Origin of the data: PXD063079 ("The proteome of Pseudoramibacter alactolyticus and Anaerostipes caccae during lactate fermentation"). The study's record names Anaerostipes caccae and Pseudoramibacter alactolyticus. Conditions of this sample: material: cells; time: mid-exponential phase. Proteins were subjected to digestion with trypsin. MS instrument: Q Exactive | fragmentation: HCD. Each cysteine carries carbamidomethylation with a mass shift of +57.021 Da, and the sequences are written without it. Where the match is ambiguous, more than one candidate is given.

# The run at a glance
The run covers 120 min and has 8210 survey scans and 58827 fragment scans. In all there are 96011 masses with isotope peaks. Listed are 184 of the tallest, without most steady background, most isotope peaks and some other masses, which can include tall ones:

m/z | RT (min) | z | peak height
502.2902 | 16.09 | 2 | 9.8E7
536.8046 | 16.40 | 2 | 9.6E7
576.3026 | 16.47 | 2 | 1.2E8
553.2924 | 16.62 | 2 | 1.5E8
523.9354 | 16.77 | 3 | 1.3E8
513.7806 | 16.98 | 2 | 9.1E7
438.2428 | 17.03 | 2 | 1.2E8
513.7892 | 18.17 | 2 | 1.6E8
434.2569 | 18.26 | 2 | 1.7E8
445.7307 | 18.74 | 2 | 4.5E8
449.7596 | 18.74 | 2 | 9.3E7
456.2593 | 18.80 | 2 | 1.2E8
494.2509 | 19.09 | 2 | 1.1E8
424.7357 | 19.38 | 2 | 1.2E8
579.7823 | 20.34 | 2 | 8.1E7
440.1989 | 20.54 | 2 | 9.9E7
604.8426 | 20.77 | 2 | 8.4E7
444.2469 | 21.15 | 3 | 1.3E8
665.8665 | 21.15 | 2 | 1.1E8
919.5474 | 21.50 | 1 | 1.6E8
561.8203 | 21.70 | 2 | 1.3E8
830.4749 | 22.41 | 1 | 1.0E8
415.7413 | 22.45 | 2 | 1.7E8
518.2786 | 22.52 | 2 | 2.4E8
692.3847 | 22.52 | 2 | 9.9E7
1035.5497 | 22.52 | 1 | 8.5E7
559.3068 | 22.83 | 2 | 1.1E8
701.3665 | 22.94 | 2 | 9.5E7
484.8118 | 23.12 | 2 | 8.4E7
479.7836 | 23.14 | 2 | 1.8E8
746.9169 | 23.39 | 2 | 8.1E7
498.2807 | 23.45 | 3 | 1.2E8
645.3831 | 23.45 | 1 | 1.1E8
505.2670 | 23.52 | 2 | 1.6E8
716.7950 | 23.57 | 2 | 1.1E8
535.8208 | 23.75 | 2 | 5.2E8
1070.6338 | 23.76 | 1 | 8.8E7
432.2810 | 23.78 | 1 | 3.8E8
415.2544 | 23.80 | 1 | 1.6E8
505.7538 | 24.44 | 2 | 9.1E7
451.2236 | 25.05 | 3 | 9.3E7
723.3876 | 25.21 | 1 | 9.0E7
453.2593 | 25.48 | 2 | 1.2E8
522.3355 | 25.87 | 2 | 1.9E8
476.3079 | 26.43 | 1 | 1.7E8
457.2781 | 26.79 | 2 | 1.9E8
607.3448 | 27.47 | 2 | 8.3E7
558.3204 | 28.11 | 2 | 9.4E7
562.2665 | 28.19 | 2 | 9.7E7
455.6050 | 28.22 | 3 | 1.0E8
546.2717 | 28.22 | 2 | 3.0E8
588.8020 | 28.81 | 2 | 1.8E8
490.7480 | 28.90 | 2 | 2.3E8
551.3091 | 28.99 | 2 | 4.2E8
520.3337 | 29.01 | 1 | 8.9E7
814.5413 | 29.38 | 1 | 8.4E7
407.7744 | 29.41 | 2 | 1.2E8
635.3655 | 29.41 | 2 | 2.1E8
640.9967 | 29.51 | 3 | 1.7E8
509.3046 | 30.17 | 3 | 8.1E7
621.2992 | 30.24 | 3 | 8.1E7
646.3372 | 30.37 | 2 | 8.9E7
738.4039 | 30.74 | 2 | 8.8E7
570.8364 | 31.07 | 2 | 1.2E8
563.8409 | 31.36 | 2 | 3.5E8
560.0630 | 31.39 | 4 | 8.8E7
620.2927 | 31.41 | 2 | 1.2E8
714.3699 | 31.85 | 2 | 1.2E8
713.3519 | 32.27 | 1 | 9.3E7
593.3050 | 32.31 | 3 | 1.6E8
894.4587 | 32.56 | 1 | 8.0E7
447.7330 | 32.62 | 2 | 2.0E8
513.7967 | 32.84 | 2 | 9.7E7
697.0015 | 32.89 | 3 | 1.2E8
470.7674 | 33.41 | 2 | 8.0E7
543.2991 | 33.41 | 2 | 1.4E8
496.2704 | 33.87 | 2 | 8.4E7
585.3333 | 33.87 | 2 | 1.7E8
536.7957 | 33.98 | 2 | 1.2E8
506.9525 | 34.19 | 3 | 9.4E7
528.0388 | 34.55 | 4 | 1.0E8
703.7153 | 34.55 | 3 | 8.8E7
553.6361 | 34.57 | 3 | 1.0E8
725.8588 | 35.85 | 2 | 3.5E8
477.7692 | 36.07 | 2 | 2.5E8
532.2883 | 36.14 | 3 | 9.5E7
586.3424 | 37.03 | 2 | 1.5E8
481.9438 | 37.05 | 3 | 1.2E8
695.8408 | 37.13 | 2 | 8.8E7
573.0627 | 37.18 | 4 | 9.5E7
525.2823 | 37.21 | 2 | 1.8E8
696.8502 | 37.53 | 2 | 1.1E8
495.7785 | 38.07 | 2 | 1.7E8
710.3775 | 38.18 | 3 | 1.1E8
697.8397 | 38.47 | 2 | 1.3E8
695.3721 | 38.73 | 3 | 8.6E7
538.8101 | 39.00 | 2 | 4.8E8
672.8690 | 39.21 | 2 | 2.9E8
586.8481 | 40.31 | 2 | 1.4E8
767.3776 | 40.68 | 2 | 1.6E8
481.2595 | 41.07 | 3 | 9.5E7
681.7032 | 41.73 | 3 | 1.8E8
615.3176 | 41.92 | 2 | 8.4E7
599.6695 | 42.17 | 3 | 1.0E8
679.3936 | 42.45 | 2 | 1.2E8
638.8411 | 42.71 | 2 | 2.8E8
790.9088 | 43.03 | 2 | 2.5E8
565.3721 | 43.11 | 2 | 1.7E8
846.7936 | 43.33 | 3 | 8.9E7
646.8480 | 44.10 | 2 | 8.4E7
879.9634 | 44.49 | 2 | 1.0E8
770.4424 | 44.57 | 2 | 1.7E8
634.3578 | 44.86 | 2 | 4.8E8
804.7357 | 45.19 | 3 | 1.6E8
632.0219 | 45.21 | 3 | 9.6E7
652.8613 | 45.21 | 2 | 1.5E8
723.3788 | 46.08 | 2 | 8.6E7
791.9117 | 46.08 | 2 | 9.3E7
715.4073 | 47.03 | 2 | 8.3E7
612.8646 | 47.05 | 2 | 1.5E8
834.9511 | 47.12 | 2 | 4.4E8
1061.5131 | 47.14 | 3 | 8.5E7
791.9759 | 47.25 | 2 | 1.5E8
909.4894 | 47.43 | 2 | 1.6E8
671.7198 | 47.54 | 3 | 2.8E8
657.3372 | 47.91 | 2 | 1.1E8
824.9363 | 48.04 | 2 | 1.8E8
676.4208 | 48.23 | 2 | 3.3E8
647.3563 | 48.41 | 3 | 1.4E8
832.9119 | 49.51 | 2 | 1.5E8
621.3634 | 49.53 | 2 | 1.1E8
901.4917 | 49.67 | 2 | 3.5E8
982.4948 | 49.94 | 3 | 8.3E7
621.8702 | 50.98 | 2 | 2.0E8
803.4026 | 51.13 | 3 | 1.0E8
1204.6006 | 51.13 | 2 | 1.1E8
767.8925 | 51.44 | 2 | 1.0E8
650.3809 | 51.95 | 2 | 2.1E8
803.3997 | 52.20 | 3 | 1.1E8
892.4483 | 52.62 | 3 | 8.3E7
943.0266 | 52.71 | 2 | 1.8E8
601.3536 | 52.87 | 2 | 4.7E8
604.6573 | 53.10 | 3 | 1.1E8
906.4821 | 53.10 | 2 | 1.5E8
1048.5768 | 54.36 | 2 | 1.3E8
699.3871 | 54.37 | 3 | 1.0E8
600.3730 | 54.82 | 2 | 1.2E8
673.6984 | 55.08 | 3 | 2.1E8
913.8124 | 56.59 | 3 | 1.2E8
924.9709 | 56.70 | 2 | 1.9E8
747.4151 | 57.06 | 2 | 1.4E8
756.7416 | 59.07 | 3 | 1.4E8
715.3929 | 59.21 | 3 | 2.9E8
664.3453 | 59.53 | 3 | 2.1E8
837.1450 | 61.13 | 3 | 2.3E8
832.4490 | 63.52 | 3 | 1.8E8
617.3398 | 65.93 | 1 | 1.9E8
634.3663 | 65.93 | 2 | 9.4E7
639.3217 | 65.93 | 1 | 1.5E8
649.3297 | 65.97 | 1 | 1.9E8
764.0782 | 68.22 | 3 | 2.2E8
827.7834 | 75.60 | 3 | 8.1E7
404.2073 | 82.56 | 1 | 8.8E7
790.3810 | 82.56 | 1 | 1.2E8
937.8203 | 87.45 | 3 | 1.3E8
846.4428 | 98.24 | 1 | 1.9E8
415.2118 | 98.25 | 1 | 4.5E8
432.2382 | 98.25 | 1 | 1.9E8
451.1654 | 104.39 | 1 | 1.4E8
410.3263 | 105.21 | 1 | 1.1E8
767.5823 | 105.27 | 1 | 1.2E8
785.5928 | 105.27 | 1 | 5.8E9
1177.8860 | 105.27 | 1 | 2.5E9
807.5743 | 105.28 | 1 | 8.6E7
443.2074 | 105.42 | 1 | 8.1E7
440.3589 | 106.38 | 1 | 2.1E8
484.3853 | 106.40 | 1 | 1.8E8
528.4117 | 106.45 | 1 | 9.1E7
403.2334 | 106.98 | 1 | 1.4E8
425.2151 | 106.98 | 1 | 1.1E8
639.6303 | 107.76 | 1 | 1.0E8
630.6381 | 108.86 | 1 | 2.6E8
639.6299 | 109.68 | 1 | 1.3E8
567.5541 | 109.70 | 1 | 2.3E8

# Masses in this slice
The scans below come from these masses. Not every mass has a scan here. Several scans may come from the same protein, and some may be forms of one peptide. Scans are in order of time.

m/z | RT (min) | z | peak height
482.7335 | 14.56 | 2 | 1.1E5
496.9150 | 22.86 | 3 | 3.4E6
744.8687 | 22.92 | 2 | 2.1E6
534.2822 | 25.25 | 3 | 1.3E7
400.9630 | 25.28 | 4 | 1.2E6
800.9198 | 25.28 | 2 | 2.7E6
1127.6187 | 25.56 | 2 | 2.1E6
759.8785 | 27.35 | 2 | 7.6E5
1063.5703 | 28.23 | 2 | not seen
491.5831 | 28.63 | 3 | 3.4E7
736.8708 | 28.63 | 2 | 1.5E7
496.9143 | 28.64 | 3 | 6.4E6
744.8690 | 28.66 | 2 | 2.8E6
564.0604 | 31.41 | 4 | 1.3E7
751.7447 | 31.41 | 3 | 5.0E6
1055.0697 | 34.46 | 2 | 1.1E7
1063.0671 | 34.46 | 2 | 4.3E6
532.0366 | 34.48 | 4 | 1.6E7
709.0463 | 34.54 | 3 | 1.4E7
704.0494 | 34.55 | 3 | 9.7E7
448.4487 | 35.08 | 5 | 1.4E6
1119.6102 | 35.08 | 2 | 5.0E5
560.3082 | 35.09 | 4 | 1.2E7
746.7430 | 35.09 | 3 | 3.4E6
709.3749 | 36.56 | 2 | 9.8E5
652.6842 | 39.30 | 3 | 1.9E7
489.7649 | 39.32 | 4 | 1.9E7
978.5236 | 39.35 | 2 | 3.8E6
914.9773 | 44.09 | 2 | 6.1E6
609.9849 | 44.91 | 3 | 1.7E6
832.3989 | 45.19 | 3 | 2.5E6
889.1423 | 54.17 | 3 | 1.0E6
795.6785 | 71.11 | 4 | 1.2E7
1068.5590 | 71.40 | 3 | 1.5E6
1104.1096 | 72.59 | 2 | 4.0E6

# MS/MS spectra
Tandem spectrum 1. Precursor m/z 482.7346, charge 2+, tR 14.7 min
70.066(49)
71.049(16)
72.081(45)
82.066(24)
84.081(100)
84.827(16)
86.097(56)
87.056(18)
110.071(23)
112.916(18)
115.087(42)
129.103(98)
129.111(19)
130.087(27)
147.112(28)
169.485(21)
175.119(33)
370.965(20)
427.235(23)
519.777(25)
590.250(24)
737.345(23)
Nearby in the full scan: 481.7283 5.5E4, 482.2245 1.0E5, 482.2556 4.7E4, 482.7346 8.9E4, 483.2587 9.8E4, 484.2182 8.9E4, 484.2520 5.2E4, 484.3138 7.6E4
Proposed sequence: no peptide assigned

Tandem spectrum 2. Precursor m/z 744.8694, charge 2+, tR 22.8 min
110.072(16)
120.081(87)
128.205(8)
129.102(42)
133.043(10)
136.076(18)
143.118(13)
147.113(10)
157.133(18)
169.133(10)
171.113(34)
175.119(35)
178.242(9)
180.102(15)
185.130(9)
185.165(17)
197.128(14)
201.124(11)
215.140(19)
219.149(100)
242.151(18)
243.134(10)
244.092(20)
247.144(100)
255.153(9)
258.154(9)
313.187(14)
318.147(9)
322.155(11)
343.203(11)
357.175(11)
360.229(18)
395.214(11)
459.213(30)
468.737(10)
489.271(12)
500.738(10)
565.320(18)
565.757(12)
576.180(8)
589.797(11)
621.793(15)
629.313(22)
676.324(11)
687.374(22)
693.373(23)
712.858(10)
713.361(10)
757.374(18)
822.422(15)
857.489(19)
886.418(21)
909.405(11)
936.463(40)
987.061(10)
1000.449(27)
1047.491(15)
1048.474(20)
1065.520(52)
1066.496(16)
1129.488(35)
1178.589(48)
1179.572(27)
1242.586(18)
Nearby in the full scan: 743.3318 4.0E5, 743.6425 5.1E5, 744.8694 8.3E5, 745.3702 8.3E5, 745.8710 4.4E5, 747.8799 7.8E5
Proposed sequence: FVIENEQGLHM[Oxidation]R
ID confidence: 98%
Also possible: none in contention
Source protein: Phosphocarrier, HPr family (ANACAC_03720, B0MJA8, Anaerostipes caccae)
Matched peaks:
a2: 219.149
b2: 247.144
F immonium: 120.081
y10-CH4SO: 1178.589
y8-CH4SO: 936.463
y1: 175.119
y9: 1129.488
int GL: 171.113
y3: 459.213
y8: 1000.449
y6-CH4SO: 693.373
y5: 629.313
y7: 886.418
int EN: 244.092
int IE-CO: 215.140
y6: 757.374
b3: 360.229
y5-CH4SO: 565.320
y10: 1242.586
H immonium: 110.072
y10++: 621.793
y7-CH4SO: 822.422
int GL-CO: 143.118
b4: 489.271
y3-CH4SO: 395.214
y10-CH4SO++: 589.797
int IEN: 357.175
y2: 322.155
y8++: 500.738
y8-CH4SO++: 468.737
int IE: 243.134
y2-CH4SO: 258.154

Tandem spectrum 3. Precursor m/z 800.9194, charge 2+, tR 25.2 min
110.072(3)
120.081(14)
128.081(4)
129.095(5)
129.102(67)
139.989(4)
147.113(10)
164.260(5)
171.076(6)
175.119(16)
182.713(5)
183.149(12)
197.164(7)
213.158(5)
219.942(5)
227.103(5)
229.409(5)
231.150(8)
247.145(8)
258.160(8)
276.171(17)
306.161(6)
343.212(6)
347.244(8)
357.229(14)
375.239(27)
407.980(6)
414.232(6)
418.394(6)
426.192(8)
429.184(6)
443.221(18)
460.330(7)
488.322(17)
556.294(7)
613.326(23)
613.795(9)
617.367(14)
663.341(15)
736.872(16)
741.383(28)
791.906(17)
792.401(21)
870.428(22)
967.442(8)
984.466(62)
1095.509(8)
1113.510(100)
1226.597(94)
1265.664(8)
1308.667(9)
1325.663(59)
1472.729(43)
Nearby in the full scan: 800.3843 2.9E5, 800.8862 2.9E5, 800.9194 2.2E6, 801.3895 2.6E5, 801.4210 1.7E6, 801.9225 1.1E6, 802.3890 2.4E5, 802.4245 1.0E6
Proposed sequence: KFVIENEQGLHMR
ID confidence: 99%
Also possible: none in contention
Source protein: Phosphocarrier, HPr family (ANACAC_03720, B0MJA8, Anaerostipes caccae)
Matched peaks:
y9: 1113.510
y10: 1226.597
y8: 984.466
y11: 1325.663
y12: 1472.729
y6: 741.383
b3: 375.239
y5: 613.326
y7: 870.428
parent-NH3++: 792.401
y3: 443.221
b2: 276.171
b4: 488.322
parent-H2O++: 791.906
y1: 175.119
y12++: 736.872
y11++: 663.341
b5: 617.367
F immonium: 120.081
b3-H2O: 357.229
y10++: 613.795
y3-NH3: 426.192
b2-H2O: 258.160
y9-H2O: 1095.509
y8-NH3: 967.442
int FV: 247.145
a3: 347.244
a4: 460.330
y2: 306.161
int VI: 213.158
H immonium: 110.072

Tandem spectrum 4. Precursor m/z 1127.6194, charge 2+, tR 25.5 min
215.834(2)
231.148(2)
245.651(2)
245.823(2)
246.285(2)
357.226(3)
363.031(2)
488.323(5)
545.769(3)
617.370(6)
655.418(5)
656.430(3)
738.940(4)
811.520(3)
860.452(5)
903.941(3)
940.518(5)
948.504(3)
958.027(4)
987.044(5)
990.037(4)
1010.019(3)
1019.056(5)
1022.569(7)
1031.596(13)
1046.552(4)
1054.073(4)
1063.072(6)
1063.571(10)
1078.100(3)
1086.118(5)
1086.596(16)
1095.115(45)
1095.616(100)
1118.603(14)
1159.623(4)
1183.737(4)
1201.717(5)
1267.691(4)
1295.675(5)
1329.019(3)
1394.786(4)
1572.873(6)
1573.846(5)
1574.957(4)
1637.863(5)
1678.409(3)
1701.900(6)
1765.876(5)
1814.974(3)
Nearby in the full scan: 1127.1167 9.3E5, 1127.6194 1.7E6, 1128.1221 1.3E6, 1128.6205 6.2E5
Proposed sequence: KFVIENEQGLHM[Oxidation]RPAGVLAK picked at isotope +1
ID confidence: 75%
Also possible: KFVIENEQ[Deamidated]GLHM[Oxidation]RPAGVLAK (10%); none of these (15%)
A deamidated peptide is hard to tell from a heavier isotope of the unmodified one.
Source protein: Phosphocarrier, HPr family (ANACAC_03720, B0MJA8, Anaerostipes caccae)
Matched peaks for the leading candidate:
y10: 1095.616
parent-CH4SO++: 1095.115
parent-NH3++: 1118.603
y19++ isotope: 1063.571
b5: 617.370
y15-CH4SO: 1572.873
y19++: 1063.072
b7: 860.452
y12-CH4SO: 1201.717
b11: 1295.675
y7: 655.418
b4: 488.323
b19++: 1054.073
a11: 1267.691
b16-NH3++: 903.941
b18-NH3++: 1010.019
b3-H2O: 357.226
y8: 811.520

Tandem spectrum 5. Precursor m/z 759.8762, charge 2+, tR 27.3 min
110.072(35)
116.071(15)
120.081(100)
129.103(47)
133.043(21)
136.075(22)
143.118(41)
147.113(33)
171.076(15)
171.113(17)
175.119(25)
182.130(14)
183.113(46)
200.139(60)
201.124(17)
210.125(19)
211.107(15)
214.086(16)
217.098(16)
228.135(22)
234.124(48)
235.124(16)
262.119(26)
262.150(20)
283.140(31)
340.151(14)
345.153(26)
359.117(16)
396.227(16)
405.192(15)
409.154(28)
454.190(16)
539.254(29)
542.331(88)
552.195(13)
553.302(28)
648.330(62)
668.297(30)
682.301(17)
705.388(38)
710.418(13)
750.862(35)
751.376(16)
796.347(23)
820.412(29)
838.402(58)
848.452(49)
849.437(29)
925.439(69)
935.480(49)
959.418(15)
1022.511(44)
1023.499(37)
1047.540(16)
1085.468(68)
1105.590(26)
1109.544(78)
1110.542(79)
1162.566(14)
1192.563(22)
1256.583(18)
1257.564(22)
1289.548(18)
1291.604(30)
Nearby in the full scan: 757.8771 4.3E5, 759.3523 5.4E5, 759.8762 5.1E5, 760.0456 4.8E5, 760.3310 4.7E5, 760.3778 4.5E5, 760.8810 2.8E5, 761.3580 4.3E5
Proposed sequence: QVEDNLDYPGQIK
ID confidence: 99%
Also possible: none in contention
Source protein: Ribonuclease Y (rny, B0MC01, Anaerostipes caccae)
Matched peaks:
y5: 542.331
a2: 200.139
y1-H2O: 129.103
y6: 705.388
parent-H2O++: 750.862
y1: 147.113
int PGQ: 283.140
y11: 1291.604
y7: 820.412
b7-H2O: 796.347
b2: 228.135
Y immonium: 136.075
b2-H2O: 210.125
b6-NH3: 682.301
b4-H2O: 454.190
int EDN: 359.117
y9: 1047.540
b2-NH3: 211.107
b8-H2O: 959.418
b3-NH3: 340.151
y10: 1162.566

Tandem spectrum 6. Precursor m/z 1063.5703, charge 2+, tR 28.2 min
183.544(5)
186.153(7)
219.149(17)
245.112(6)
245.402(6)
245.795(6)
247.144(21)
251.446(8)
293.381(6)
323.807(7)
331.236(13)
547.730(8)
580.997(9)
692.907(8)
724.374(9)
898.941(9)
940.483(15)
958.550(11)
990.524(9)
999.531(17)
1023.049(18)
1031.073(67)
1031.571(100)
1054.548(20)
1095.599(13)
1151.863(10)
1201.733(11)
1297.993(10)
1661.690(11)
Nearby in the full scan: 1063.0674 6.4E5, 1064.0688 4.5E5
Proposed sequence: FVIENEQGLHM[Oxidation]RPAGVLAK picked at isotope +1
ID confidence: 45%
Also possible: FVIENEQGLHMRP[Oxidation]AGVLAK picked at isotope +1 (10%); none of these (45%)
Localization is not certain.
Source protein: Phosphocarrier, HPr family (ANACAC_03720, B0MJA8, Anaerostipes caccae), if the peptide is right
Matched peaks for the leading candidate:
b2: 247.144
parent-NH3++: 1054.548
a2: 219.149
y10: 1095.599
y3: 331.236
y9: 958.550

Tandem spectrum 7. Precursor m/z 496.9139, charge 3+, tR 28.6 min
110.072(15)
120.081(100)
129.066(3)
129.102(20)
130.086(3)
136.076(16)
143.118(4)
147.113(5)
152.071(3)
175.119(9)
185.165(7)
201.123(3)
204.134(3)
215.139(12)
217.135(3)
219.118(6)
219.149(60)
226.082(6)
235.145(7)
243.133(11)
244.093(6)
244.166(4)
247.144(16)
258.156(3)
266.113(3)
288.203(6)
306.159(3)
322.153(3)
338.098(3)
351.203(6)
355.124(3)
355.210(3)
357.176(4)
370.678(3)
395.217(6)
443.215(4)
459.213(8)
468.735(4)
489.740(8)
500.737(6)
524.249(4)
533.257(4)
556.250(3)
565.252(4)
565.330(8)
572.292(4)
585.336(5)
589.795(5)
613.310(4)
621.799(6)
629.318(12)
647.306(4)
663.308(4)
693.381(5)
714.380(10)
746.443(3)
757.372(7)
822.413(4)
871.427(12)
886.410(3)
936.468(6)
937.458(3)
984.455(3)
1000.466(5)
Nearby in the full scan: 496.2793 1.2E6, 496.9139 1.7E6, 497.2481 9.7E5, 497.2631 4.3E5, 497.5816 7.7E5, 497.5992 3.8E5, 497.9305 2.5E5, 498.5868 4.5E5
Same neutral mass as scan 2, at another charge, but 6 min later. Shared peaks include scan 2's y2, y3, y5, y6, y7, y8, y8++ and y10++.
Proposed sequence: FVIENEQGLHM[Oxidation]R
ID confidence: 85%
Also possible: FVIENEQGLH[Oxidation]MR (10%)
Localization is not certain.
Source protein: Phosphocarrier, HPr family (ANACAC_03720, B0MJA8, Anaerostipes caccae)
Matched peaks for the leading candidate:
F immonium: 120.081
a2: 219.149
b2: 247.144
H immonium: 110.072
int IE-CO: 215.139
y5: 629.318
int IE: 243.133
y1: 175.119
y3: 459.213
y6: 757.372
y8-CH4SO: 936.468
y10++: 621.799
y3-CH4SO: 395.217
int EN-H2O: 226.082
int EN: 244.093
y8++: 500.737
y8: 1000.466
y6-CH4SO: 693.381
y10-CH4SO++: 589.795
y9++: 565.252
y9-CH4SO++: 533.257
int IEN: 357.176
y8-CH4SO++: 468.735
y4: 572.292
y2: 322.153
y6-NH3++: 370.678
y2-CH4SO: 258.156
y7: 886.410
y9-H2O++: 556.250

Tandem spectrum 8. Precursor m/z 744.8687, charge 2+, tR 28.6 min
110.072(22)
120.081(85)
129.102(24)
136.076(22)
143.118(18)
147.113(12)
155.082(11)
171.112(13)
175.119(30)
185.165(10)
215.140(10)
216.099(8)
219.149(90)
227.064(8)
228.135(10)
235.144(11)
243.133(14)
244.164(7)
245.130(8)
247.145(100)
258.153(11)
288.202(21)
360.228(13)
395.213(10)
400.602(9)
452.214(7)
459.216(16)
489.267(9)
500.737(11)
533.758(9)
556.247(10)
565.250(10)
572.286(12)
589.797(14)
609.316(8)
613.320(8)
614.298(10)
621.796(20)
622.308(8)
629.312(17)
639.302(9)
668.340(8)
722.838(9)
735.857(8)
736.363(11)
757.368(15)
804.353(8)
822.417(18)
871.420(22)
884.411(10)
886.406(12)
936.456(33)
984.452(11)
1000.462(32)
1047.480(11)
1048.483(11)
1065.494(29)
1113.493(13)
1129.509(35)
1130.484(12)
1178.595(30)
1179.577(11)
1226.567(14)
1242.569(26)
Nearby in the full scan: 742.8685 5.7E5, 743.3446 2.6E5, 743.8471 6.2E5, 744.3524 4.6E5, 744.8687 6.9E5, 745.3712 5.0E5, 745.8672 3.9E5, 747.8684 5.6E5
The same precursor as scan 2, but 6 min later. Shared peaks include scan 2's y5, y6, y7, y8, y8++, y9, y10 and y10++.
Proposed sequence: FVIENEQGLHM[Oxidation]R
ID confidence: 85%
Also possible: FVIENEQGLH[Oxidation]MR (15%)
Localization is not certain.
Source protein: Phosphocarrier, HPr family (ANACAC_03720, B0MJA8, Anaerostipes caccae)
Matched peaks for the leading candidate:
b2: 247.145
a2: 219.149
F immonium: 120.081
y9: 1129.509
y8-CH4SO: 936.456
y8: 1000.462
y10-CH4SO: 1178.595
y1: 175.119
y10: 1242.569
H immonium: 110.072
y10++: 621.796
int GL-CO: 143.118
y7-CH4SO: 822.417
y5: 629.312
y3: 459.216
y6: 757.368
int IE: 243.133
y10-CH4SO++: 589.797
int GL: 171.112
b3: 360.228
y7: 886.406
y8++: 500.737
parent-NH3++: 736.363
y2-CH4SO: 258.153
y3-CH4SO: 395.213
y9++: 565.250
int IE-CO: 215.140
y9-H2O++: 556.247
b4: 489.267
parent-H2O++: 735.857

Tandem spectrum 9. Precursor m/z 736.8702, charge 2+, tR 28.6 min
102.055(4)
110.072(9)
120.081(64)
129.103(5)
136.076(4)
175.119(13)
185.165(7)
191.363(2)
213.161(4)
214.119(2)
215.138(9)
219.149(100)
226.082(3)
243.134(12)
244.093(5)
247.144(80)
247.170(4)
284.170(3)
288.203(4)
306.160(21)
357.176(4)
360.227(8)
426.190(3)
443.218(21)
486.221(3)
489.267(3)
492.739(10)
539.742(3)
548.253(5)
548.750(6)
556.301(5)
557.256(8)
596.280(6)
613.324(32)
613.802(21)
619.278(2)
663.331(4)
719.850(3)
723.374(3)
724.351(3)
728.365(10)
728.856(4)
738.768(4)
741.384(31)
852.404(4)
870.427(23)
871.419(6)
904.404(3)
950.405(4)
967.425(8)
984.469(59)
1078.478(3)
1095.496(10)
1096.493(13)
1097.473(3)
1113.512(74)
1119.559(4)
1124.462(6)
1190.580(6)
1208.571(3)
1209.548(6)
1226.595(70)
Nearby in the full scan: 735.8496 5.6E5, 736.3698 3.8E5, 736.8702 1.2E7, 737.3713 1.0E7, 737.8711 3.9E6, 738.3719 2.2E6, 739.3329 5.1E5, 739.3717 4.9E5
Relative to scan 7, the neutral mass is about 15.99 Da lighter. Shared peaks include scan 7's b2 and y1. Moved by the same mass: scan 7's y2 to 306.160, y3 to 443.218, y4 to 556.301, y5 to 613.324, y6 to 741.384.
Proposed sequence: FVIENEQGLHMR
ID confidence: 99%
Also possible: none in contention
Source protein: Phosphocarrier, HPr family (ANACAC_03720, B0MJA8, Anaerostipes caccae)
Matched peaks:
a2: 219.149
b2: 247.144
y9: 1113.512
y10: 1226.595
F immonium: 120.081
y8: 984.469
y5: 613.324
y6: 741.384
y7: 870.427
y3: 443.218
y2: 306.160
y10++: 613.802
y9-NH3: 1096.493
y1: 175.119
int IE: 243.134
y9-H2O: 1095.496
y8++: 492.739
parent-NH3++: 728.365
H immonium: 110.072
int IE-CO: 215.138
y9++: 557.256
b3: 360.227
int VI-CO: 185.165
y9-NH3++: 548.750
int EN: 244.093
y4: 556.301
y9-H2O++: 548.253
y11++: 663.331
int IEN: 357.176
int VI: 213.161
E immonium: 102.055
y7-H2O: 852.404
y6-NH3: 724.351
b4: 489.267
y10-H2O: 1208.571
y3-NH3: 426.190
int IENE: 486.221
int EN-H2O: 226.082

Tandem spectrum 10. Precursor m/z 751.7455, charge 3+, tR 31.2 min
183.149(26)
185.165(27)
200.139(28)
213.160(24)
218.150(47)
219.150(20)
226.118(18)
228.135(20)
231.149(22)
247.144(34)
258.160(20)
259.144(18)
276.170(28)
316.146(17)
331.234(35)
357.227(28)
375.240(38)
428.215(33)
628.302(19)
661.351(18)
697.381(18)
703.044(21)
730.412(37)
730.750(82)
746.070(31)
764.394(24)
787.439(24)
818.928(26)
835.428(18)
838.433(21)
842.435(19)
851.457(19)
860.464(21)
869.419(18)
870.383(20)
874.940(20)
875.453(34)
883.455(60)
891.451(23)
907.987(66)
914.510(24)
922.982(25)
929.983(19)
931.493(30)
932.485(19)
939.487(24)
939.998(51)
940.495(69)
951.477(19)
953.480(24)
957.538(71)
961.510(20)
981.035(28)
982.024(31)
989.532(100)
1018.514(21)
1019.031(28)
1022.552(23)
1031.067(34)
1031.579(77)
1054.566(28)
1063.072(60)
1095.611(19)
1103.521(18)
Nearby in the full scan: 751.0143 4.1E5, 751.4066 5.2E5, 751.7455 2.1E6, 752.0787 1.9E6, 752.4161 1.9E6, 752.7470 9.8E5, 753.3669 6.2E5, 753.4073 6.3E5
Compared with scan 3, this peptide measures about 652.39 Da heavier. Shared peaks include scan 3's b2 and b3. Moved by the same mass, divided by the ion's charge: that scan's y3 to 1095.611 (y10 here), y10++ to 939.998 (y17++ here), y11++ to 989.532 (y18++ here), y12++ to 1063.072 (y19++ here).
Proposed sequence: KFVIENEQGLHM[Oxidation]RPAGVLAK
ID confidence: 90%
Also possible: none in contention
Source protein: Phosphocarrier, HPr family (ANACAC_03720, B0MJA8, Anaerostipes caccae)
Matched peaks:
y18++: 989.532
parent-CH4SO+++ isotope: 730.750
y18-CH4SO++: 957.538
y17++ isotope: 940.495
y16++: 883.455
y19++: 1063.072
y17++: 939.998
y2: 218.150
b3: 375.240
parent-CH4SO+++: 730.412
y3: 331.234
y19-CH4SO++: 1031.067
int EQGL: 428.215
parent-NH3+++: 746.070
y17-NH3++: 931.493
b2: 276.170
b3-H2O: 357.227
y2-H2O: 200.139
y15++: 818.928
b17-NH3++: 953.480
int AGV: 228.135
b2-H2O: 258.160
y10: 1095.611
y16-CH4SO++: 851.457
b7-H2O: 842.435
b2-NH3: 259.144
int PAG: 226.118

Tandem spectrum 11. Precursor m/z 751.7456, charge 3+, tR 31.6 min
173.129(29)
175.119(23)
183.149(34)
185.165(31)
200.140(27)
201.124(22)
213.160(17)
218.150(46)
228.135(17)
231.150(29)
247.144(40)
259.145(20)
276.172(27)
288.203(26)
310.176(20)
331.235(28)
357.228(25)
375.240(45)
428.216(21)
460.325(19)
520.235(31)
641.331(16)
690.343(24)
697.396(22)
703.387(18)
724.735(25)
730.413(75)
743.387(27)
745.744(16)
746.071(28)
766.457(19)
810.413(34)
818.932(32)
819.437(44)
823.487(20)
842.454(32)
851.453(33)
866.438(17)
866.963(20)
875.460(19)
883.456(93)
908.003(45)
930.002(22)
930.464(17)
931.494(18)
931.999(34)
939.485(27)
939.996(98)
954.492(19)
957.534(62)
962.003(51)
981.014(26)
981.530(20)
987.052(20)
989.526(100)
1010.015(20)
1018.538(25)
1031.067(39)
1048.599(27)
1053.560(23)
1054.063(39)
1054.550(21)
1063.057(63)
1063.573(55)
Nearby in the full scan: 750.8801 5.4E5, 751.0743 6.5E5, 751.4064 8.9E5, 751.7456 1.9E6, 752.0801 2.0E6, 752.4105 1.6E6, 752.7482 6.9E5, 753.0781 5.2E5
Same precursor as scan 10 and at about the same time. The peaks in common include that scan's b3, y2, y3, y15++, y16++, y17++, y18++ and y19++.
Proposed sequence: KFVIENEQGLHM[Oxidation]RPAGVLAK
ID confidence: 90%
Also possible: none in contention
Source protein: Phosphocarrier, HPr family (ANACAC_03720, B0MJA8, Anaerostipes caccae)
Matched peaks:
y18++: 989.526
y17++: 939.996
y16++: 883.456
parent-CH4SO+++: 730.413
y19++: 1063.057
y18-CH4SO++: 957.534
b17++: 962.003
y2: 218.150
b3: 375.240
y17-CH4SO++: 908.003
y15++ isotope: 819.437
int FV: 247.144
y19-CH4SO++: 1031.067
b19++: 1054.063
y17-NH3++ isotope: 931.999
y15-NH3++: 810.413
y16-CH4SO++: 851.453
b7-H2O: 842.454
y15++: 818.932
int VI-CO: 185.165
y3: 331.235
parent-NH3+++: 746.071
y2-H2O: 200.140
b2: 276.172
y18-NH3++: 981.014
b3-H2O: 357.228
b18++: 1018.538
y2-NH3: 201.124
y13++: 697.396
y19-NH3++: 1054.550
int EQGL: 428.216
b18-NH3++: 1010.015
b2-NH3: 259.145
y17-NH3++: 931.494
int VI: 213.160
int AGV: 228.135
parent-H2O+++: 745.744

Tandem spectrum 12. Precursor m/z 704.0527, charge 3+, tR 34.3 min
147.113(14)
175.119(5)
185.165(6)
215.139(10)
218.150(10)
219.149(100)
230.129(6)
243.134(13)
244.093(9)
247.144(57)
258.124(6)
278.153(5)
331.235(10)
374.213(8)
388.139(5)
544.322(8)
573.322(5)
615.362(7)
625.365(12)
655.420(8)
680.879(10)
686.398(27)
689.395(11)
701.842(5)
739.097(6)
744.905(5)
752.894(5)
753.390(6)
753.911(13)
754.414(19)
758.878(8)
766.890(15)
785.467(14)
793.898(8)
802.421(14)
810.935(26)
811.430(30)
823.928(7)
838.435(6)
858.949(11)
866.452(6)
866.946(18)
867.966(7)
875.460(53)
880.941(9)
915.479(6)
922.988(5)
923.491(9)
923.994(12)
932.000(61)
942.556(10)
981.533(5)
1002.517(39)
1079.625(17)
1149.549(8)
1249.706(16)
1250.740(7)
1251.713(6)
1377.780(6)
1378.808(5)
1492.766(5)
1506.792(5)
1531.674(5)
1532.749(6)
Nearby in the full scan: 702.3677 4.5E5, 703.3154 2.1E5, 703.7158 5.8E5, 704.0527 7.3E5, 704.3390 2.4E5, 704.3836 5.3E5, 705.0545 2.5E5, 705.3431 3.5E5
Proposed sequence: FVIENEQGLHMRPAGVLAK picked at isotope +1
ID confidence: 99%
Also possible: none in contention
Source protein: Phosphocarrier, HPr family (ANACAC_03720, B0MJA8, Anaerostipes caccae)
Matched peaks:
a2: 219.149
y17++: 932.000
b2: 247.144
y16++: 875.460
y15++ isotope: 811.430
y15++: 810.935
y14++ isotope: 754.414
y16-NH3++: 866.946
y10: 1079.625
y12: 1249.706
y1: 147.113
y15-NH3++: 802.421
y14++: 753.911
int IE: 243.134
y17-NH3++ isotope: 923.994
y12++: 625.365
y13++: 689.395
int IE-CO: 215.139
y9: 942.556
y13-NH3++: 680.879
y3: 331.235
y2: 218.150
int EN: 244.093
y17-NH3++: 923.491
b16-H2O++: 880.941
y7: 655.420
y13: 1377.780
y16-H2O++: 866.452
y17-H2O++: 922.988
y14-H2O++: 744.905
y18++: 981.533

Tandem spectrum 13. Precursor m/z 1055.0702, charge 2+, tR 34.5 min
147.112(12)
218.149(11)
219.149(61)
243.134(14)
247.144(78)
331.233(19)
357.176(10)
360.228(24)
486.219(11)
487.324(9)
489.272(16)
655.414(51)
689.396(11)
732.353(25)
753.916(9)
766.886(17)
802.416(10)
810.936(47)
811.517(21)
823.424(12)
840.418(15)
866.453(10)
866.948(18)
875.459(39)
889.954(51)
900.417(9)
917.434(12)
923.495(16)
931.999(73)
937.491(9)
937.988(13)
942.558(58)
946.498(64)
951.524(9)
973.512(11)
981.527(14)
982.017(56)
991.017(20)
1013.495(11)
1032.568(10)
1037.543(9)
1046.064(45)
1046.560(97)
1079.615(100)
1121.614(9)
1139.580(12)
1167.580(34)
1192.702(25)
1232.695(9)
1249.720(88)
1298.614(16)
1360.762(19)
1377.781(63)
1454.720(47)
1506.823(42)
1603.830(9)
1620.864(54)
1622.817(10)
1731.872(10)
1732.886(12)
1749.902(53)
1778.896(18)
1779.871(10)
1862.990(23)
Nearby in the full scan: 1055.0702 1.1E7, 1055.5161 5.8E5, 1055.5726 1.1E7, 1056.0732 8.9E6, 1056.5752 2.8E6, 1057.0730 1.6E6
Relative to scan 9, this peptide measures about 636.40 Da heavier. Shared peaks include that scan's b2, b3 and b4. Shifted by that mass: that scan's y1 to 811.517 (y8 here), y2 to 942.558 (y9 here), y3 to 1079.615 (y10 here), y4 to 1192.702 (y11 here), y5 to 1249.720 (y12 here).
Proposed sequence: FVIENEQGLHMRPAGVLAK
ID confidence: 99%
Also possible: none in contention
Source protein: Phosphocarrier, HPr family (ANACAC_03720, B0MJA8, Anaerostipes caccae)
Matched peaks:
y10: 1079.615
parent-NH3++: 1046.560
y12: 1249.720
b2: 247.144
y17++: 931.999
b17++: 946.498
y13: 1377.781
a2: 219.149
y9: 942.558
b18++: 982.017
y15: 1620.864
y16: 1749.902
y7: 655.414
b16++: 889.954
y15++: 810.936
b12: 1454.720
parent-H2O++: 1046.064
y14: 1506.823
y16++: 875.459
b10: 1167.580
b6: 732.353
y11: 1192.702
b3: 360.228
y17: 1862.990
y8: 811.517
y13-NH3: 1360.762
y3: 331.233
b16: 1778.896
y16-NH3++: 866.948
y17-NH3++: 923.495
b4: 489.272
b11: 1298.614
b15++: 840.418
y18++: 981.527
int IE: 243.134
b17-NH3++: 937.988
b8: 917.434
a10: 1139.580
y16-NH3: 1732.886
y1: 147.112
y2: 218.149
b18-NH3++: 973.512
int IENE: 486.219
b9-NH3: 1013.495
y13++: 689.396
int IEN: 357.176
y15-NH3++: 802.416
y16-H2O++: 866.453
b14: 1622.817
b8-NH3: 900.417
y15-NH3: 1603.830
y12-NH3: 1232.695
y14++: 753.916
y5: 487.324
b17-H2O++: 937.491

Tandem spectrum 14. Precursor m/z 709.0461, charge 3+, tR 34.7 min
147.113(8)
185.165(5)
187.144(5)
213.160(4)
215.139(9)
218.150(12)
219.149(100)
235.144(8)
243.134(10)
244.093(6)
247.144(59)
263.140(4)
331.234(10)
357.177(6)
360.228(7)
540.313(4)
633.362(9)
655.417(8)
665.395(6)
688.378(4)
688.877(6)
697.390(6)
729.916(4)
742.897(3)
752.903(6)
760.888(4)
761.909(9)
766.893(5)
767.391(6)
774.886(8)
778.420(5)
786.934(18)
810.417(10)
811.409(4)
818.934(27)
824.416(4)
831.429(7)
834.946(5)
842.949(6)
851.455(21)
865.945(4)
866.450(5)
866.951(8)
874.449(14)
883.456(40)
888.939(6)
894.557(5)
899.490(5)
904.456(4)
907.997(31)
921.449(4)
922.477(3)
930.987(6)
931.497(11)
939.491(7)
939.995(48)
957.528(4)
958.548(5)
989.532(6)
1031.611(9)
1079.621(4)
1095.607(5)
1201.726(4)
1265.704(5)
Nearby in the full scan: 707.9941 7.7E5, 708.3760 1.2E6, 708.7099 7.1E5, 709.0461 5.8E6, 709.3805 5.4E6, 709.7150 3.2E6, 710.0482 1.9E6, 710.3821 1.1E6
Against scan 13, this peptide measures about 15.99 Da heavier. Shared peaks include scan 13's b2, b3, y1, y2, y3 and y7. Moved by the same mass, divided by the ion's charge: that scan's y9 to 958.548, y10 to 1095.607, y12 to 1265.704, y13++ to 697.390, y14++ to 761.909.
Proposed sequence: FVIENEQGLHM[Oxidation]RPAGVLAK
ID confidence: 99%
Also possible: none in contention
Source protein: Phosphocarrier, HPr family (ANACAC_03720, B0MJA8, Anaerostipes caccae)
Matched peaks:
a2: 219.149
b2: 247.144
y17++: 939.995
y16++: 883.456
y17-CH4SO++: 907.997
y15++: 818.934
y16-CH4SO++: 851.455
y15-CH4SO++: 786.934
y16-H2O++: 874.449
y2: 218.150
y17-H2O++ isotope: 931.497
y15-NH3++: 810.417
int IE: 243.134
y3: 331.234
y12++: 633.362
int IE-CO: 215.139
y14++: 761.909
y10-CH4SO: 1031.611
y1: 147.113
y7: 655.417
b3: 360.228
y13-NH3++: 688.877
y13++: 697.390
y17-H2O++: 930.987
int EN: 244.093
y13-CH4SO++: 665.395
b16-H2O++: 888.939
y14-H2O++: 752.903
y18++: 989.532
int IEN: 357.177
int VI-CO: 185.165
y12: 1265.704
y9: 958.548
y10: 1095.607
y9-CH4SO: 894.557
int VI: 213.160
y14-CH4SO++: 729.916
y18-CH4SO++: 957.528

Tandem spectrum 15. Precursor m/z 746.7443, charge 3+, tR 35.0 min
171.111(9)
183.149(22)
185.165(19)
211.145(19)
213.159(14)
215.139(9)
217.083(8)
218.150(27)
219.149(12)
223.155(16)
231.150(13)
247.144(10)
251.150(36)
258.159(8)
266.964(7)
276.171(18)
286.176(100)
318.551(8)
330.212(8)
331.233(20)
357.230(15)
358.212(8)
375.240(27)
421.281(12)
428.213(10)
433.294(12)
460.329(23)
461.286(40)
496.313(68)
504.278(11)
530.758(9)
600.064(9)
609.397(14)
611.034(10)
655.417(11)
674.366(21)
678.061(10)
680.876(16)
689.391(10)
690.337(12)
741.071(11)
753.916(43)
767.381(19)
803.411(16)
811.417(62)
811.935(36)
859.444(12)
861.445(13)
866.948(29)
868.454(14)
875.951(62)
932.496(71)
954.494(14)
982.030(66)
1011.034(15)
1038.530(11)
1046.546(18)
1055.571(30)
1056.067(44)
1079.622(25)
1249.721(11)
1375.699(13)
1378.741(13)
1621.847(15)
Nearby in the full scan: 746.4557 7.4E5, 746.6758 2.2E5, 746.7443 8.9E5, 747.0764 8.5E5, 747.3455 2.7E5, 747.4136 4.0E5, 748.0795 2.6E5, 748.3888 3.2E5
Relative to scan 10, the neutral mass is about 15.00 Da lighter. Shared peaks include scan 10's b2, b3, y2 and y3. Moved by the same mass, divided by the ion's charge: that scan's y15++ to 811.417, y16++ to 875.951, y17++ to 932.496, y18++ to 982.030, y19++ to 1055.571.
Proposed sequence: KFVIEN[Deamidated]EQGLHMRPAGVLAK
ID confidence: 99%
Also possible: none in contention
Source protein: Phosphocarrier, HPr family (ANACAC_03720, B0MJA8, Anaerostipes caccae)
Matched peaks:
y17++: 932.496
y18++: 982.030
y16++: 875.951
y15++: 811.417
y19++ isotope: 1056.067
y14++: 753.916
int LH: 251.150
y19++: 1055.571
y16-H2O++: 866.948
y2: 218.150
b3: 375.240
y10: 1079.622
y3: 331.233
int VI-CO: 185.165
b19++: 1046.546
b2: 276.171
int LH-CO: 223.155
y13-NH3++: 680.876
y15: 1621.847
b3-H2O: 357.230
b18++: 1011.034
b17++: 954.494
int VI: 213.159
b7: 861.445
int FV-CO: 219.149
y12: 1249.721
parent-NH3+++: 741.071
y7: 655.417
int FV: 247.144
y13++: 689.391
int EQGL: 428.213
int GL: 171.111
b2-H2O: 258.159
b3-NH3: 358.212

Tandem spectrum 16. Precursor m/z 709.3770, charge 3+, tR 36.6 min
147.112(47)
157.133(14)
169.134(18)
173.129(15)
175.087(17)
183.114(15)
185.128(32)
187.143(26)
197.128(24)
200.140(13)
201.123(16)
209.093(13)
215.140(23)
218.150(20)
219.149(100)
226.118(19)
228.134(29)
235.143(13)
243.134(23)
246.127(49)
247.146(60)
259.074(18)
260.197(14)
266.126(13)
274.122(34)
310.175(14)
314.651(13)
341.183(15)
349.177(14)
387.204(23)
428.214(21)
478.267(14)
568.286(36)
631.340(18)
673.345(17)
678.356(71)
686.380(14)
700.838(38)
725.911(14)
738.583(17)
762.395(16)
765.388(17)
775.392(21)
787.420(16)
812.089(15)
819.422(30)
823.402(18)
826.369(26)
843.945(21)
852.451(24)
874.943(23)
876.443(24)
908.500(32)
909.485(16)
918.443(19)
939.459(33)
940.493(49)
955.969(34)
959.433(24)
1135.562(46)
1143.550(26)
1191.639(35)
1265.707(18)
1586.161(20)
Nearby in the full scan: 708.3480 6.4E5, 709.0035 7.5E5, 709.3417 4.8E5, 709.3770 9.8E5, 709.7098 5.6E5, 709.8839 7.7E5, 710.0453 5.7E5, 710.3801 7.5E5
Proposed sequence: FVIENEQ[Deamidated]GLHM[Oxidation]RPAGVLAK
ID confidence: 35%
Also possible: FVIEN[Deamidated]EQGLHM[Oxidation]RPAGVLAK (25%); none of these (40%)
Localization is not certain.
Source protein: Phosphocarrier, HPr family (ANACAC_03720, B0MJA8, Anaerostipes caccae), if the peptide is right
Matched peaks for the leading candidate:
a2: 219.149
b2: 247.146
y17++: 940.493
y1: 147.112
y15++: 819.422
int AGV: 228.134
y16-H2O++: 874.943
y2: 218.150
int PAG: 226.118
y12: 1265.707
y2-NH3: 201.123
y14++: 762.395
y15-CH4SO++: 787.420
y2-H2O: 200.140

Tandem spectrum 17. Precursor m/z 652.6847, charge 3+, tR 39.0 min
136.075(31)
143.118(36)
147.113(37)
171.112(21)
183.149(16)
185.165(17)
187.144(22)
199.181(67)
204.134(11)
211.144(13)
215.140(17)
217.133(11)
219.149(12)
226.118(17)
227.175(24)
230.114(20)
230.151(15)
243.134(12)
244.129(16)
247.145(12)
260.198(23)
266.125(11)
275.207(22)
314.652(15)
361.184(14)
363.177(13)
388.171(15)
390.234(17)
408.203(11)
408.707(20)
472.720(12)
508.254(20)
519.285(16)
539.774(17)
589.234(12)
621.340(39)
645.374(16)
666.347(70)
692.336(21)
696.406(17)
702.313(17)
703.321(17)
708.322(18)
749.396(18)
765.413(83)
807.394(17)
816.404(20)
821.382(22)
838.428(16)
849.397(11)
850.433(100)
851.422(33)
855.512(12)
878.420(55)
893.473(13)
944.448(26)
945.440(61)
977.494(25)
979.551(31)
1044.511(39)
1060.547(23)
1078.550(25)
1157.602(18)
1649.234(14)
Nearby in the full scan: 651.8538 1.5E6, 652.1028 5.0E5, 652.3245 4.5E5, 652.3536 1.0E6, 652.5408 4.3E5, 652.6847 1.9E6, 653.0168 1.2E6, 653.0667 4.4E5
Proposed sequence: AVTKFESDVTIVFEDKK
ID confidence: 99%
Also possible: none in contention
Source protein: Phosphocarrier, HPr family (ANACAC_03720, B0MJA8, Anaerostipes caccae)
Matched peaks:
a8: 850.433
y6: 765.413
y5: 666.347
b8: 878.420
y1: 147.113
a2: 143.118
y8: 979.551
b9: 977.494
b10: 1078.550
b10-H2O: 1060.547
y2: 275.207
b2: 171.112
b10++: 539.774
y3: 390.234
y4: 519.285
y15++: 893.473

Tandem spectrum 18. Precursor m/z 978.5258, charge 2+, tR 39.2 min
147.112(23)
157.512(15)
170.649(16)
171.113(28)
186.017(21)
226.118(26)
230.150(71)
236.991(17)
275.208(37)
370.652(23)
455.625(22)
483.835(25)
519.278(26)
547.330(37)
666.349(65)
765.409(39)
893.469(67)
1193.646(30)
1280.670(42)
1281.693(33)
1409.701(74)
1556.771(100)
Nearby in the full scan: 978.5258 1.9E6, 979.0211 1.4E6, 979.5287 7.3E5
The same neutral mass as scan 17, in a different charge state and at about the same time. Recurring here: that scan's b2, y1, y2, y4, y5, y6 and y15++.
Proposed sequence: AVTKFESDVTIVFEDKK
ID confidence: 99%
Also possible: none in contention
Source protein: Phosphocarrier, HPr family (ANACAC_03720, B0MJA8, Anaerostipes caccae)
Matched peaks:
y13: 1556.771
y12: 1409.701
int TK: 230.150
y15++: 893.469
y5: 666.349
y11: 1280.670
y6: 765.409
y2: 275.208
b5: 547.330
y10: 1193.646
b2: 171.113
y4: 519.278
y1: 147.112

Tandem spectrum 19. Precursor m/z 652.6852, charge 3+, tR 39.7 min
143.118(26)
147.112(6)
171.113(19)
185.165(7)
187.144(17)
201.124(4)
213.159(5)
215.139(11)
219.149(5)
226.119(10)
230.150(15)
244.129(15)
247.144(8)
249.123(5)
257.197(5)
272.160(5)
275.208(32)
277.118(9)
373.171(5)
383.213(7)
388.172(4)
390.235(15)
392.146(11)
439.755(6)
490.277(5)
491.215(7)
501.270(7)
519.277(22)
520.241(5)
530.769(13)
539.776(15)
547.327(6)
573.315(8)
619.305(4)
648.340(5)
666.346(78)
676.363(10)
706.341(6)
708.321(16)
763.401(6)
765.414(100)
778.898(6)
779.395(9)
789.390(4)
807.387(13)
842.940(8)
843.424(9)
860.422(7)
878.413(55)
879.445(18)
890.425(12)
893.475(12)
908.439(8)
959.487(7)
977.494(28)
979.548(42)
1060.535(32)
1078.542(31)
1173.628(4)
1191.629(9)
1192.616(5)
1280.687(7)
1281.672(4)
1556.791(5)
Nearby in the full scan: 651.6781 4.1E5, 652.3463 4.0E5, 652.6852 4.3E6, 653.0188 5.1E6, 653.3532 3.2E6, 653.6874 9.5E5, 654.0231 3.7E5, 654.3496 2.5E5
The same precursor as scan 17. The peaks in common include that scan's y1, y2, y3, y4, y5, y6, y8 and y15++.
Proposed sequence: AVTKFESDVTIVFEDKK
ID confidence: 99%
Also possible: none in contention
Source protein: Phosphocarrier, HPr family (ANACAC_03720, B0MJA8, Anaerostipes caccae)
Matched peaks:
y6: 765.414
y5: 666.346
y8: 979.548
y2: 275.208
b10-H2O: 1060.535
b10: 1078.542
b9: 977.494
a2: 143.118
y4: 519.277
b2: 171.113
int TI-CO: 187.144
int DK: 244.129
b10++: 539.776
int TK: 230.150
y3: 390.235
b10-H2O++: 530.769
y15++: 893.475
int TI: 215.139
int FED: 392.146
b6: 676.363
y13++ isotope: 779.395
int FE: 277.118
b11: 1191.629
int VF: 247.144
y14++: 842.940
y6++: 383.213
int IV-CO: 185.165
b9-H2O: 959.487
b8-H2O: 860.422
y4-H2O: 501.270
y11: 1280.687
int VFED: 491.215
b5: 547.327
y1: 147.112
y13++: 778.898
y7++: 439.755
b7: 763.401
int VF-CO: 219.149
y13: 1556.791
int FEDK: 520.241
int FE-CO: 249.123
y8++: 490.277
y2-H2O: 257.197
int IV: 213.159
int EDK: 373.171
y5-H2O: 648.340
b3: 272.160
int VT: 201.124
b11-H2O: 1173.628

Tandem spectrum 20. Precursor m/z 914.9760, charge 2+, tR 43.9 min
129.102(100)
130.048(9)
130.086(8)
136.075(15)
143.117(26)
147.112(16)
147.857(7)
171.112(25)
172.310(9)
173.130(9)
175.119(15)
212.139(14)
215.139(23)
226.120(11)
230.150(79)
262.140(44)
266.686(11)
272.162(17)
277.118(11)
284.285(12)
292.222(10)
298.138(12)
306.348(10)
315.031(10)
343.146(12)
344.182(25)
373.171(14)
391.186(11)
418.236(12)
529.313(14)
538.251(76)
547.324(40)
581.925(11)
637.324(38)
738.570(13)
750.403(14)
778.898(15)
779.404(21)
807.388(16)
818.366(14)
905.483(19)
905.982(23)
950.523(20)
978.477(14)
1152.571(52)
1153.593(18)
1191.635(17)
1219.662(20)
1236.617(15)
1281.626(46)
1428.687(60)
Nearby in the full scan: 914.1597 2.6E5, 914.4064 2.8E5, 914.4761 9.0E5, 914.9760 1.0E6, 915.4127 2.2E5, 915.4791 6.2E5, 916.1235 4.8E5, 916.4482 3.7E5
Proposed sequence: AVTKFESDVTIVFEDK picked at isotope +1
ID confidence: 99%
Also possible: none in contention
Source protein: Phosphocarrier, HPr family (ANACAC_03720, B0MJA8, Anaerostipes caccae)
Matched peaks:
y1-H2O: 129.102
int TK: 230.150
y4: 538.251
y12: 1428.687
y10: 1152.571
y11: 1281.626
y2: 262.140
b5: 547.324
y5: 637.324
a2: 143.117
b2: 171.112
int TI: 215.139
parent-H2O++ isotope: 905.982
y13++ isotope: 779.404
y8: 950.523
parent-H2O++: 905.483
b3: 272.162
b11: 1191.635
y1: 147.112
y13++: 778.898
int TK-H2O: 212.139
y3-H2O: 373.171
b5-H2O: 529.313
y6: 750.403
int FE: 277.118
y3: 391.186
y1-NH3: 130.086

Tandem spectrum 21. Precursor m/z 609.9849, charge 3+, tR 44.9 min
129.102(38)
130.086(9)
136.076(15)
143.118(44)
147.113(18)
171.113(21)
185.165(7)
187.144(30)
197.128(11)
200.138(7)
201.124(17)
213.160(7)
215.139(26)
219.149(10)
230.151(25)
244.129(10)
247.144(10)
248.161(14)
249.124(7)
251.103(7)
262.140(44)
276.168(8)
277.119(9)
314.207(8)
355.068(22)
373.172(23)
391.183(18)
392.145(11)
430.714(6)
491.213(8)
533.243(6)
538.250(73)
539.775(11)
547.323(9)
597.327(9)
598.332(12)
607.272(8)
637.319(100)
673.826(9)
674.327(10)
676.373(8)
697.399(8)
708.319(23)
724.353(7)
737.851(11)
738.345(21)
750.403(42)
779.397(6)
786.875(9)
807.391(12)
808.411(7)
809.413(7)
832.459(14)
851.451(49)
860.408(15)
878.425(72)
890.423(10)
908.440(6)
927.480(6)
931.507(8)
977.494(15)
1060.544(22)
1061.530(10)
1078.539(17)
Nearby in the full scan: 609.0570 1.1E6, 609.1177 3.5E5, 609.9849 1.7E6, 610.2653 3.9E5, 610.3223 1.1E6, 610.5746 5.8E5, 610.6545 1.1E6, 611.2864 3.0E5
Against scan 17, the neutral mass is about 128.10 Da lighter. Shared peaks include that scan's b2, b8, b9, b10, b10++ and y1. Moved by the same mass: that scan's y3 to 262.140 (y2 here), y4 to 391.183 (y3 here), y5 to 538.250 (y4 here), y6 to 637.319 (y5 here), y8 to 851.451 (y7 here).
Proposed sequence: AVTKFESDVTIVFEDK
ID confidence: 99%
Also possible: none in contention
Source protein: Phosphocarrier, HPr family (ANACAC_03720, B0MJA8, Anaerostipes caccae)
Matched peaks:
y5: 637.319
y4: 538.250
b8: 878.425
y7: 851.451
y2: 262.140
a2: 143.118
y6: 750.403
y1-H2O: 129.102
int TI-CO: 187.144
int TI: 215.139
int TK: 230.151
y3-H2O: 373.172
b2: 171.113
y3: 391.183
y1: 147.113
b10: 1078.539
int VT: 201.124
b9: 977.494
b8-H2O: 860.408
int TI-H2O: 197.128
int FED: 392.145
b10++: 539.775
int VF-CO: 219.149
int VF: 247.144
y2-H2O: 244.129
int FE: 277.119
b5: 547.323
y1-NH3: 130.086
b6: 676.373
int VTI: 314.207
int VFED: 491.213
int FE-CO: 249.124
int IV-CO: 185.165
int IV: 213.160
b8-H2O++: 430.714

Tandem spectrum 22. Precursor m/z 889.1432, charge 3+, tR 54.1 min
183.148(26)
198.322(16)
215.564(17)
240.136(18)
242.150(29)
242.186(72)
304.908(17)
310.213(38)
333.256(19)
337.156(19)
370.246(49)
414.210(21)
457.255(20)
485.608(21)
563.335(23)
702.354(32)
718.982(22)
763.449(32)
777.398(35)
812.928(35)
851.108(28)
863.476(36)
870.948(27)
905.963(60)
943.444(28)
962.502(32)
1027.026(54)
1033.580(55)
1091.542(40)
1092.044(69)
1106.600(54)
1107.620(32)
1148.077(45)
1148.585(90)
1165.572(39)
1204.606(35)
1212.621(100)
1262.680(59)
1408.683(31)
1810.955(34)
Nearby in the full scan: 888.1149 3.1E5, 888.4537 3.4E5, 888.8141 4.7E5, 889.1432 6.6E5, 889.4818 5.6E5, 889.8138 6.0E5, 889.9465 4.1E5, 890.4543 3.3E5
Proposed sequence: LKQLEEIADSFQGVDKTFAIQAGR picked at isotope +1
ID confidence: 90%
Also possible: none in contention
Source protein: Ribonuclease Y (rny, B0MC01, Anaerostipes caccae)
Matched peaks:
y21++ isotope: 1148.585
b2: 242.186
y20++ isotope: 1092.044
y17++: 905.963
y12: 1262.680
y10: 1106.600
y19++: 1027.026
b3: 370.246
y21++: 1148.077
y20++: 1091.542
y8: 863.476
y15++: 812.928
y18++: 962.502
y23+++: 851.108
y4-NH3: 414.210

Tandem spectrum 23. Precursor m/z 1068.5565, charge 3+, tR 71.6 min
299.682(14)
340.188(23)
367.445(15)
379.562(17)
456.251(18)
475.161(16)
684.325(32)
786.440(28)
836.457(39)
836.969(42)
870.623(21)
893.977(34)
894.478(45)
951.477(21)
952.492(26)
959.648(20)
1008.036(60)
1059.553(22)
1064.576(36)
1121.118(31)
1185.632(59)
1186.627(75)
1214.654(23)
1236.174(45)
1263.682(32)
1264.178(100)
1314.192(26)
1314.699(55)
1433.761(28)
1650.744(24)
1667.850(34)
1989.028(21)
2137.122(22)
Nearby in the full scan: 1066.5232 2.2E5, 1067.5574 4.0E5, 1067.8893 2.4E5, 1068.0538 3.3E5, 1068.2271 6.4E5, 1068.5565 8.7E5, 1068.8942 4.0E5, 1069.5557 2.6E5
Proposed sequence: ALENM[Oxidation]TGVELIIDDTPEAVVLSSFNPVRR picked at isotope +2
ID confidence: 80%
Also possible: ALEN[Deamidated]M[Oxidation]TGVELIIDDTPEAVVLSSFNPVRR picked at isotope +1 (5%)
A deamidated peptide is hard to tell from a heavier isotope of the unmodified one.
Source protein: Ribonuclease Y (rny, B0MC01, Anaerostipes caccae)
Matched peaks for the leading candidate:
y23++ isotope: 1264.178
y18++: 1008.036
y21++: 1185.632
y24++ isotope: 1314.699
y16++ isotope: 894.478
y15++: 836.457
y19++: 1064.576
y16++: 893.977
y23++: 1263.682
y20++: 1121.118
y24++: 1314.192
y17++: 951.477

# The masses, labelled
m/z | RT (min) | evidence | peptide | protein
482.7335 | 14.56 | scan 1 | unassigned | -
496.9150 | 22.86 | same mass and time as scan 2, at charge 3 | FVIENEQGLHM[Oxidation]R | Phosphocarrier, HPr family (B0MJA8)
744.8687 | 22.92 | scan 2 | FVIENEQGLHM[Oxidation]R | Phosphocarrier, HPr family (B0MJA8)
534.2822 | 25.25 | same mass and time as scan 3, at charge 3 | KFVIENEQGLHMR | Phosphocarrier, HPr family (B0MJA8)
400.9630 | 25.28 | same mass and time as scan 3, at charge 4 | KFVIENEQGLHMR | Phosphocarrier, HPr family (B0MJA8)
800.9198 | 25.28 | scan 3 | KFVIENEQGLHMR | Phosphocarrier, HPr family (B0MJA8)
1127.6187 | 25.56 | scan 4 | KFVIENEQGLHM[Oxidation]RPAGVLAK picked at isotope +1 (uncertain) | Phosphocarrier, HPr family (B0MJA8)
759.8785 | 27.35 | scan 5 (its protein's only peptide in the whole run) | QVEDNLDYPGQIK | rny (rests on one peptide)
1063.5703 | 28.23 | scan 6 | FVIENEQGLHM[Oxidation]RPAGVLAK picked at isotope +1 (only a guess) | Phosphocarrier, HPr family (B0MJA8), if the peptide is right
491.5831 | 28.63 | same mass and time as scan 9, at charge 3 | FVIENEQGLHMR | Phosphocarrier, HPr family (B0MJA8)
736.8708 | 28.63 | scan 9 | FVIENEQGLHMR | Phosphocarrier, HPr family (B0MJA8)
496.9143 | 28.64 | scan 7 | FVIENEQGLHM[Oxidation]R (site uncertain) | Phosphocarrier, HPr family (B0MJA8)
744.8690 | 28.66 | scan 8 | FVIENEQGLHM[Oxidation]R (site uncertain) | Phosphocarrier, HPr family (B0MJA8)
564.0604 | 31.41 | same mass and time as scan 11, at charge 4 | KFVIENEQGLHM[Oxidation]RPAGVLAK | Phosphocarrier, HPr family (B0MJA8)
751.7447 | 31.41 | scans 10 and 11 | KFVIENEQGLHM[Oxidation]RPAGVLAK | Phosphocarrier, HPr family (B0MJA8)
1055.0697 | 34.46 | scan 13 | FVIENEQGLHMRPAGVLAK | Phosphocarrier, HPr family (B0MJA8)
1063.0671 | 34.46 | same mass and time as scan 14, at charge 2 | FVIENEQGLHM[Oxidation]RPAGVLAK | Phosphocarrier, HPr family (B0MJA8)
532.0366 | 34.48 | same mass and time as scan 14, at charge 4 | FVIENEQGLHM[Oxidation]RPAGVLAK | Phosphocarrier, HPr family (B0MJA8)
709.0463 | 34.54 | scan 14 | FVIENEQGLHM[Oxidation]RPAGVLAK | Phosphocarrier, HPr family (B0MJA8)
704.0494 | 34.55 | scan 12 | FVIENEQGLHMRPAGVLAK picked at isotope +1 | Phosphocarrier, HPr family (B0MJA8)
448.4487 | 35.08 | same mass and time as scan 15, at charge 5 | KFVIEN[Deamidated]EQGLHMRPAGVLAK | Phosphocarrier, HPr family (B0MJA8)
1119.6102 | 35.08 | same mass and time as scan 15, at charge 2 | KFVIEN[Deamidated]EQGLHMRPAGVLAK | Phosphocarrier, HPr family (B0MJA8)
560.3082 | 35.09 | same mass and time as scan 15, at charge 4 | KFVIEN[Deamidated]EQGLHMRPAGVLAK | Phosphocarrier, HPr family (B0MJA8)
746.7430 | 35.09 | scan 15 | KFVIEN[Deamidated]EQGLHMRPAGVLAK | Phosphocarrier, HPr family (B0MJA8)
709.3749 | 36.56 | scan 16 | FVIENEQ[Deamidated]GLHM[Oxidation]RPAGVLAK (only a guess) | Phosphocarrier, HPr family (B0MJA8), if the peptide is right
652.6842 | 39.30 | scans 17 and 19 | AVTKFESDVTIVFEDKK | Phosphocarrier, HPr family (B0MJA8)
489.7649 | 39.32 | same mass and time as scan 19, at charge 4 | AVTKFESDVTIVFEDKK | Phosphocarrier, HPr family (B0MJA8)
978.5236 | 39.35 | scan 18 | AVTKFESDVTIVFEDKK | Phosphocarrier, HPr family (B0MJA8)
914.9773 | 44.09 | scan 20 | AVTKFESDVTIVFEDK picked at isotope +1 | Phosphocarrier, HPr family (B0MJA8)
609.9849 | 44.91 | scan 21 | AVTKFESDVTIVFEDK | Phosphocarrier, HPr family (B0MJA8)
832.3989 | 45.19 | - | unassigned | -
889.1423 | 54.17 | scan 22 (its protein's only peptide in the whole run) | LKQLEEIADSFQGVDKTFAIQAGR picked at isotope +1 | rny (rests on one peptide)
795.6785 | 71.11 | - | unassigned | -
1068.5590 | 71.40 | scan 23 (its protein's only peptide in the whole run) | ALENM[Oxidation]TGVELIIDDTPEAVVLSSFNPVRR picked at isotope +2 (uncertain) | rny (rests on one peptide)
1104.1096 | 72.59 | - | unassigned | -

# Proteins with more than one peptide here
- Scans 2, 3, 4, 7, 8, 9, 10, 11, 12, 13, 14, 15, 17, 18, 19, 20 and 21: 6 peptides of Phosphocarrier, HPr family (ANACAC_03720, B0MJA8, Anaerostipes caccae). These scans cover residues 5-41 of its 87 residues. Scans 6 and 16 may belong here too.
- Scans 5, 22 and 23: 3 peptides of Ribonuclease Y (rny, B0MC01, Anaerostipes caccae). These scans cover residues 230-258, 440-463 and 489-501 of its 515 residues.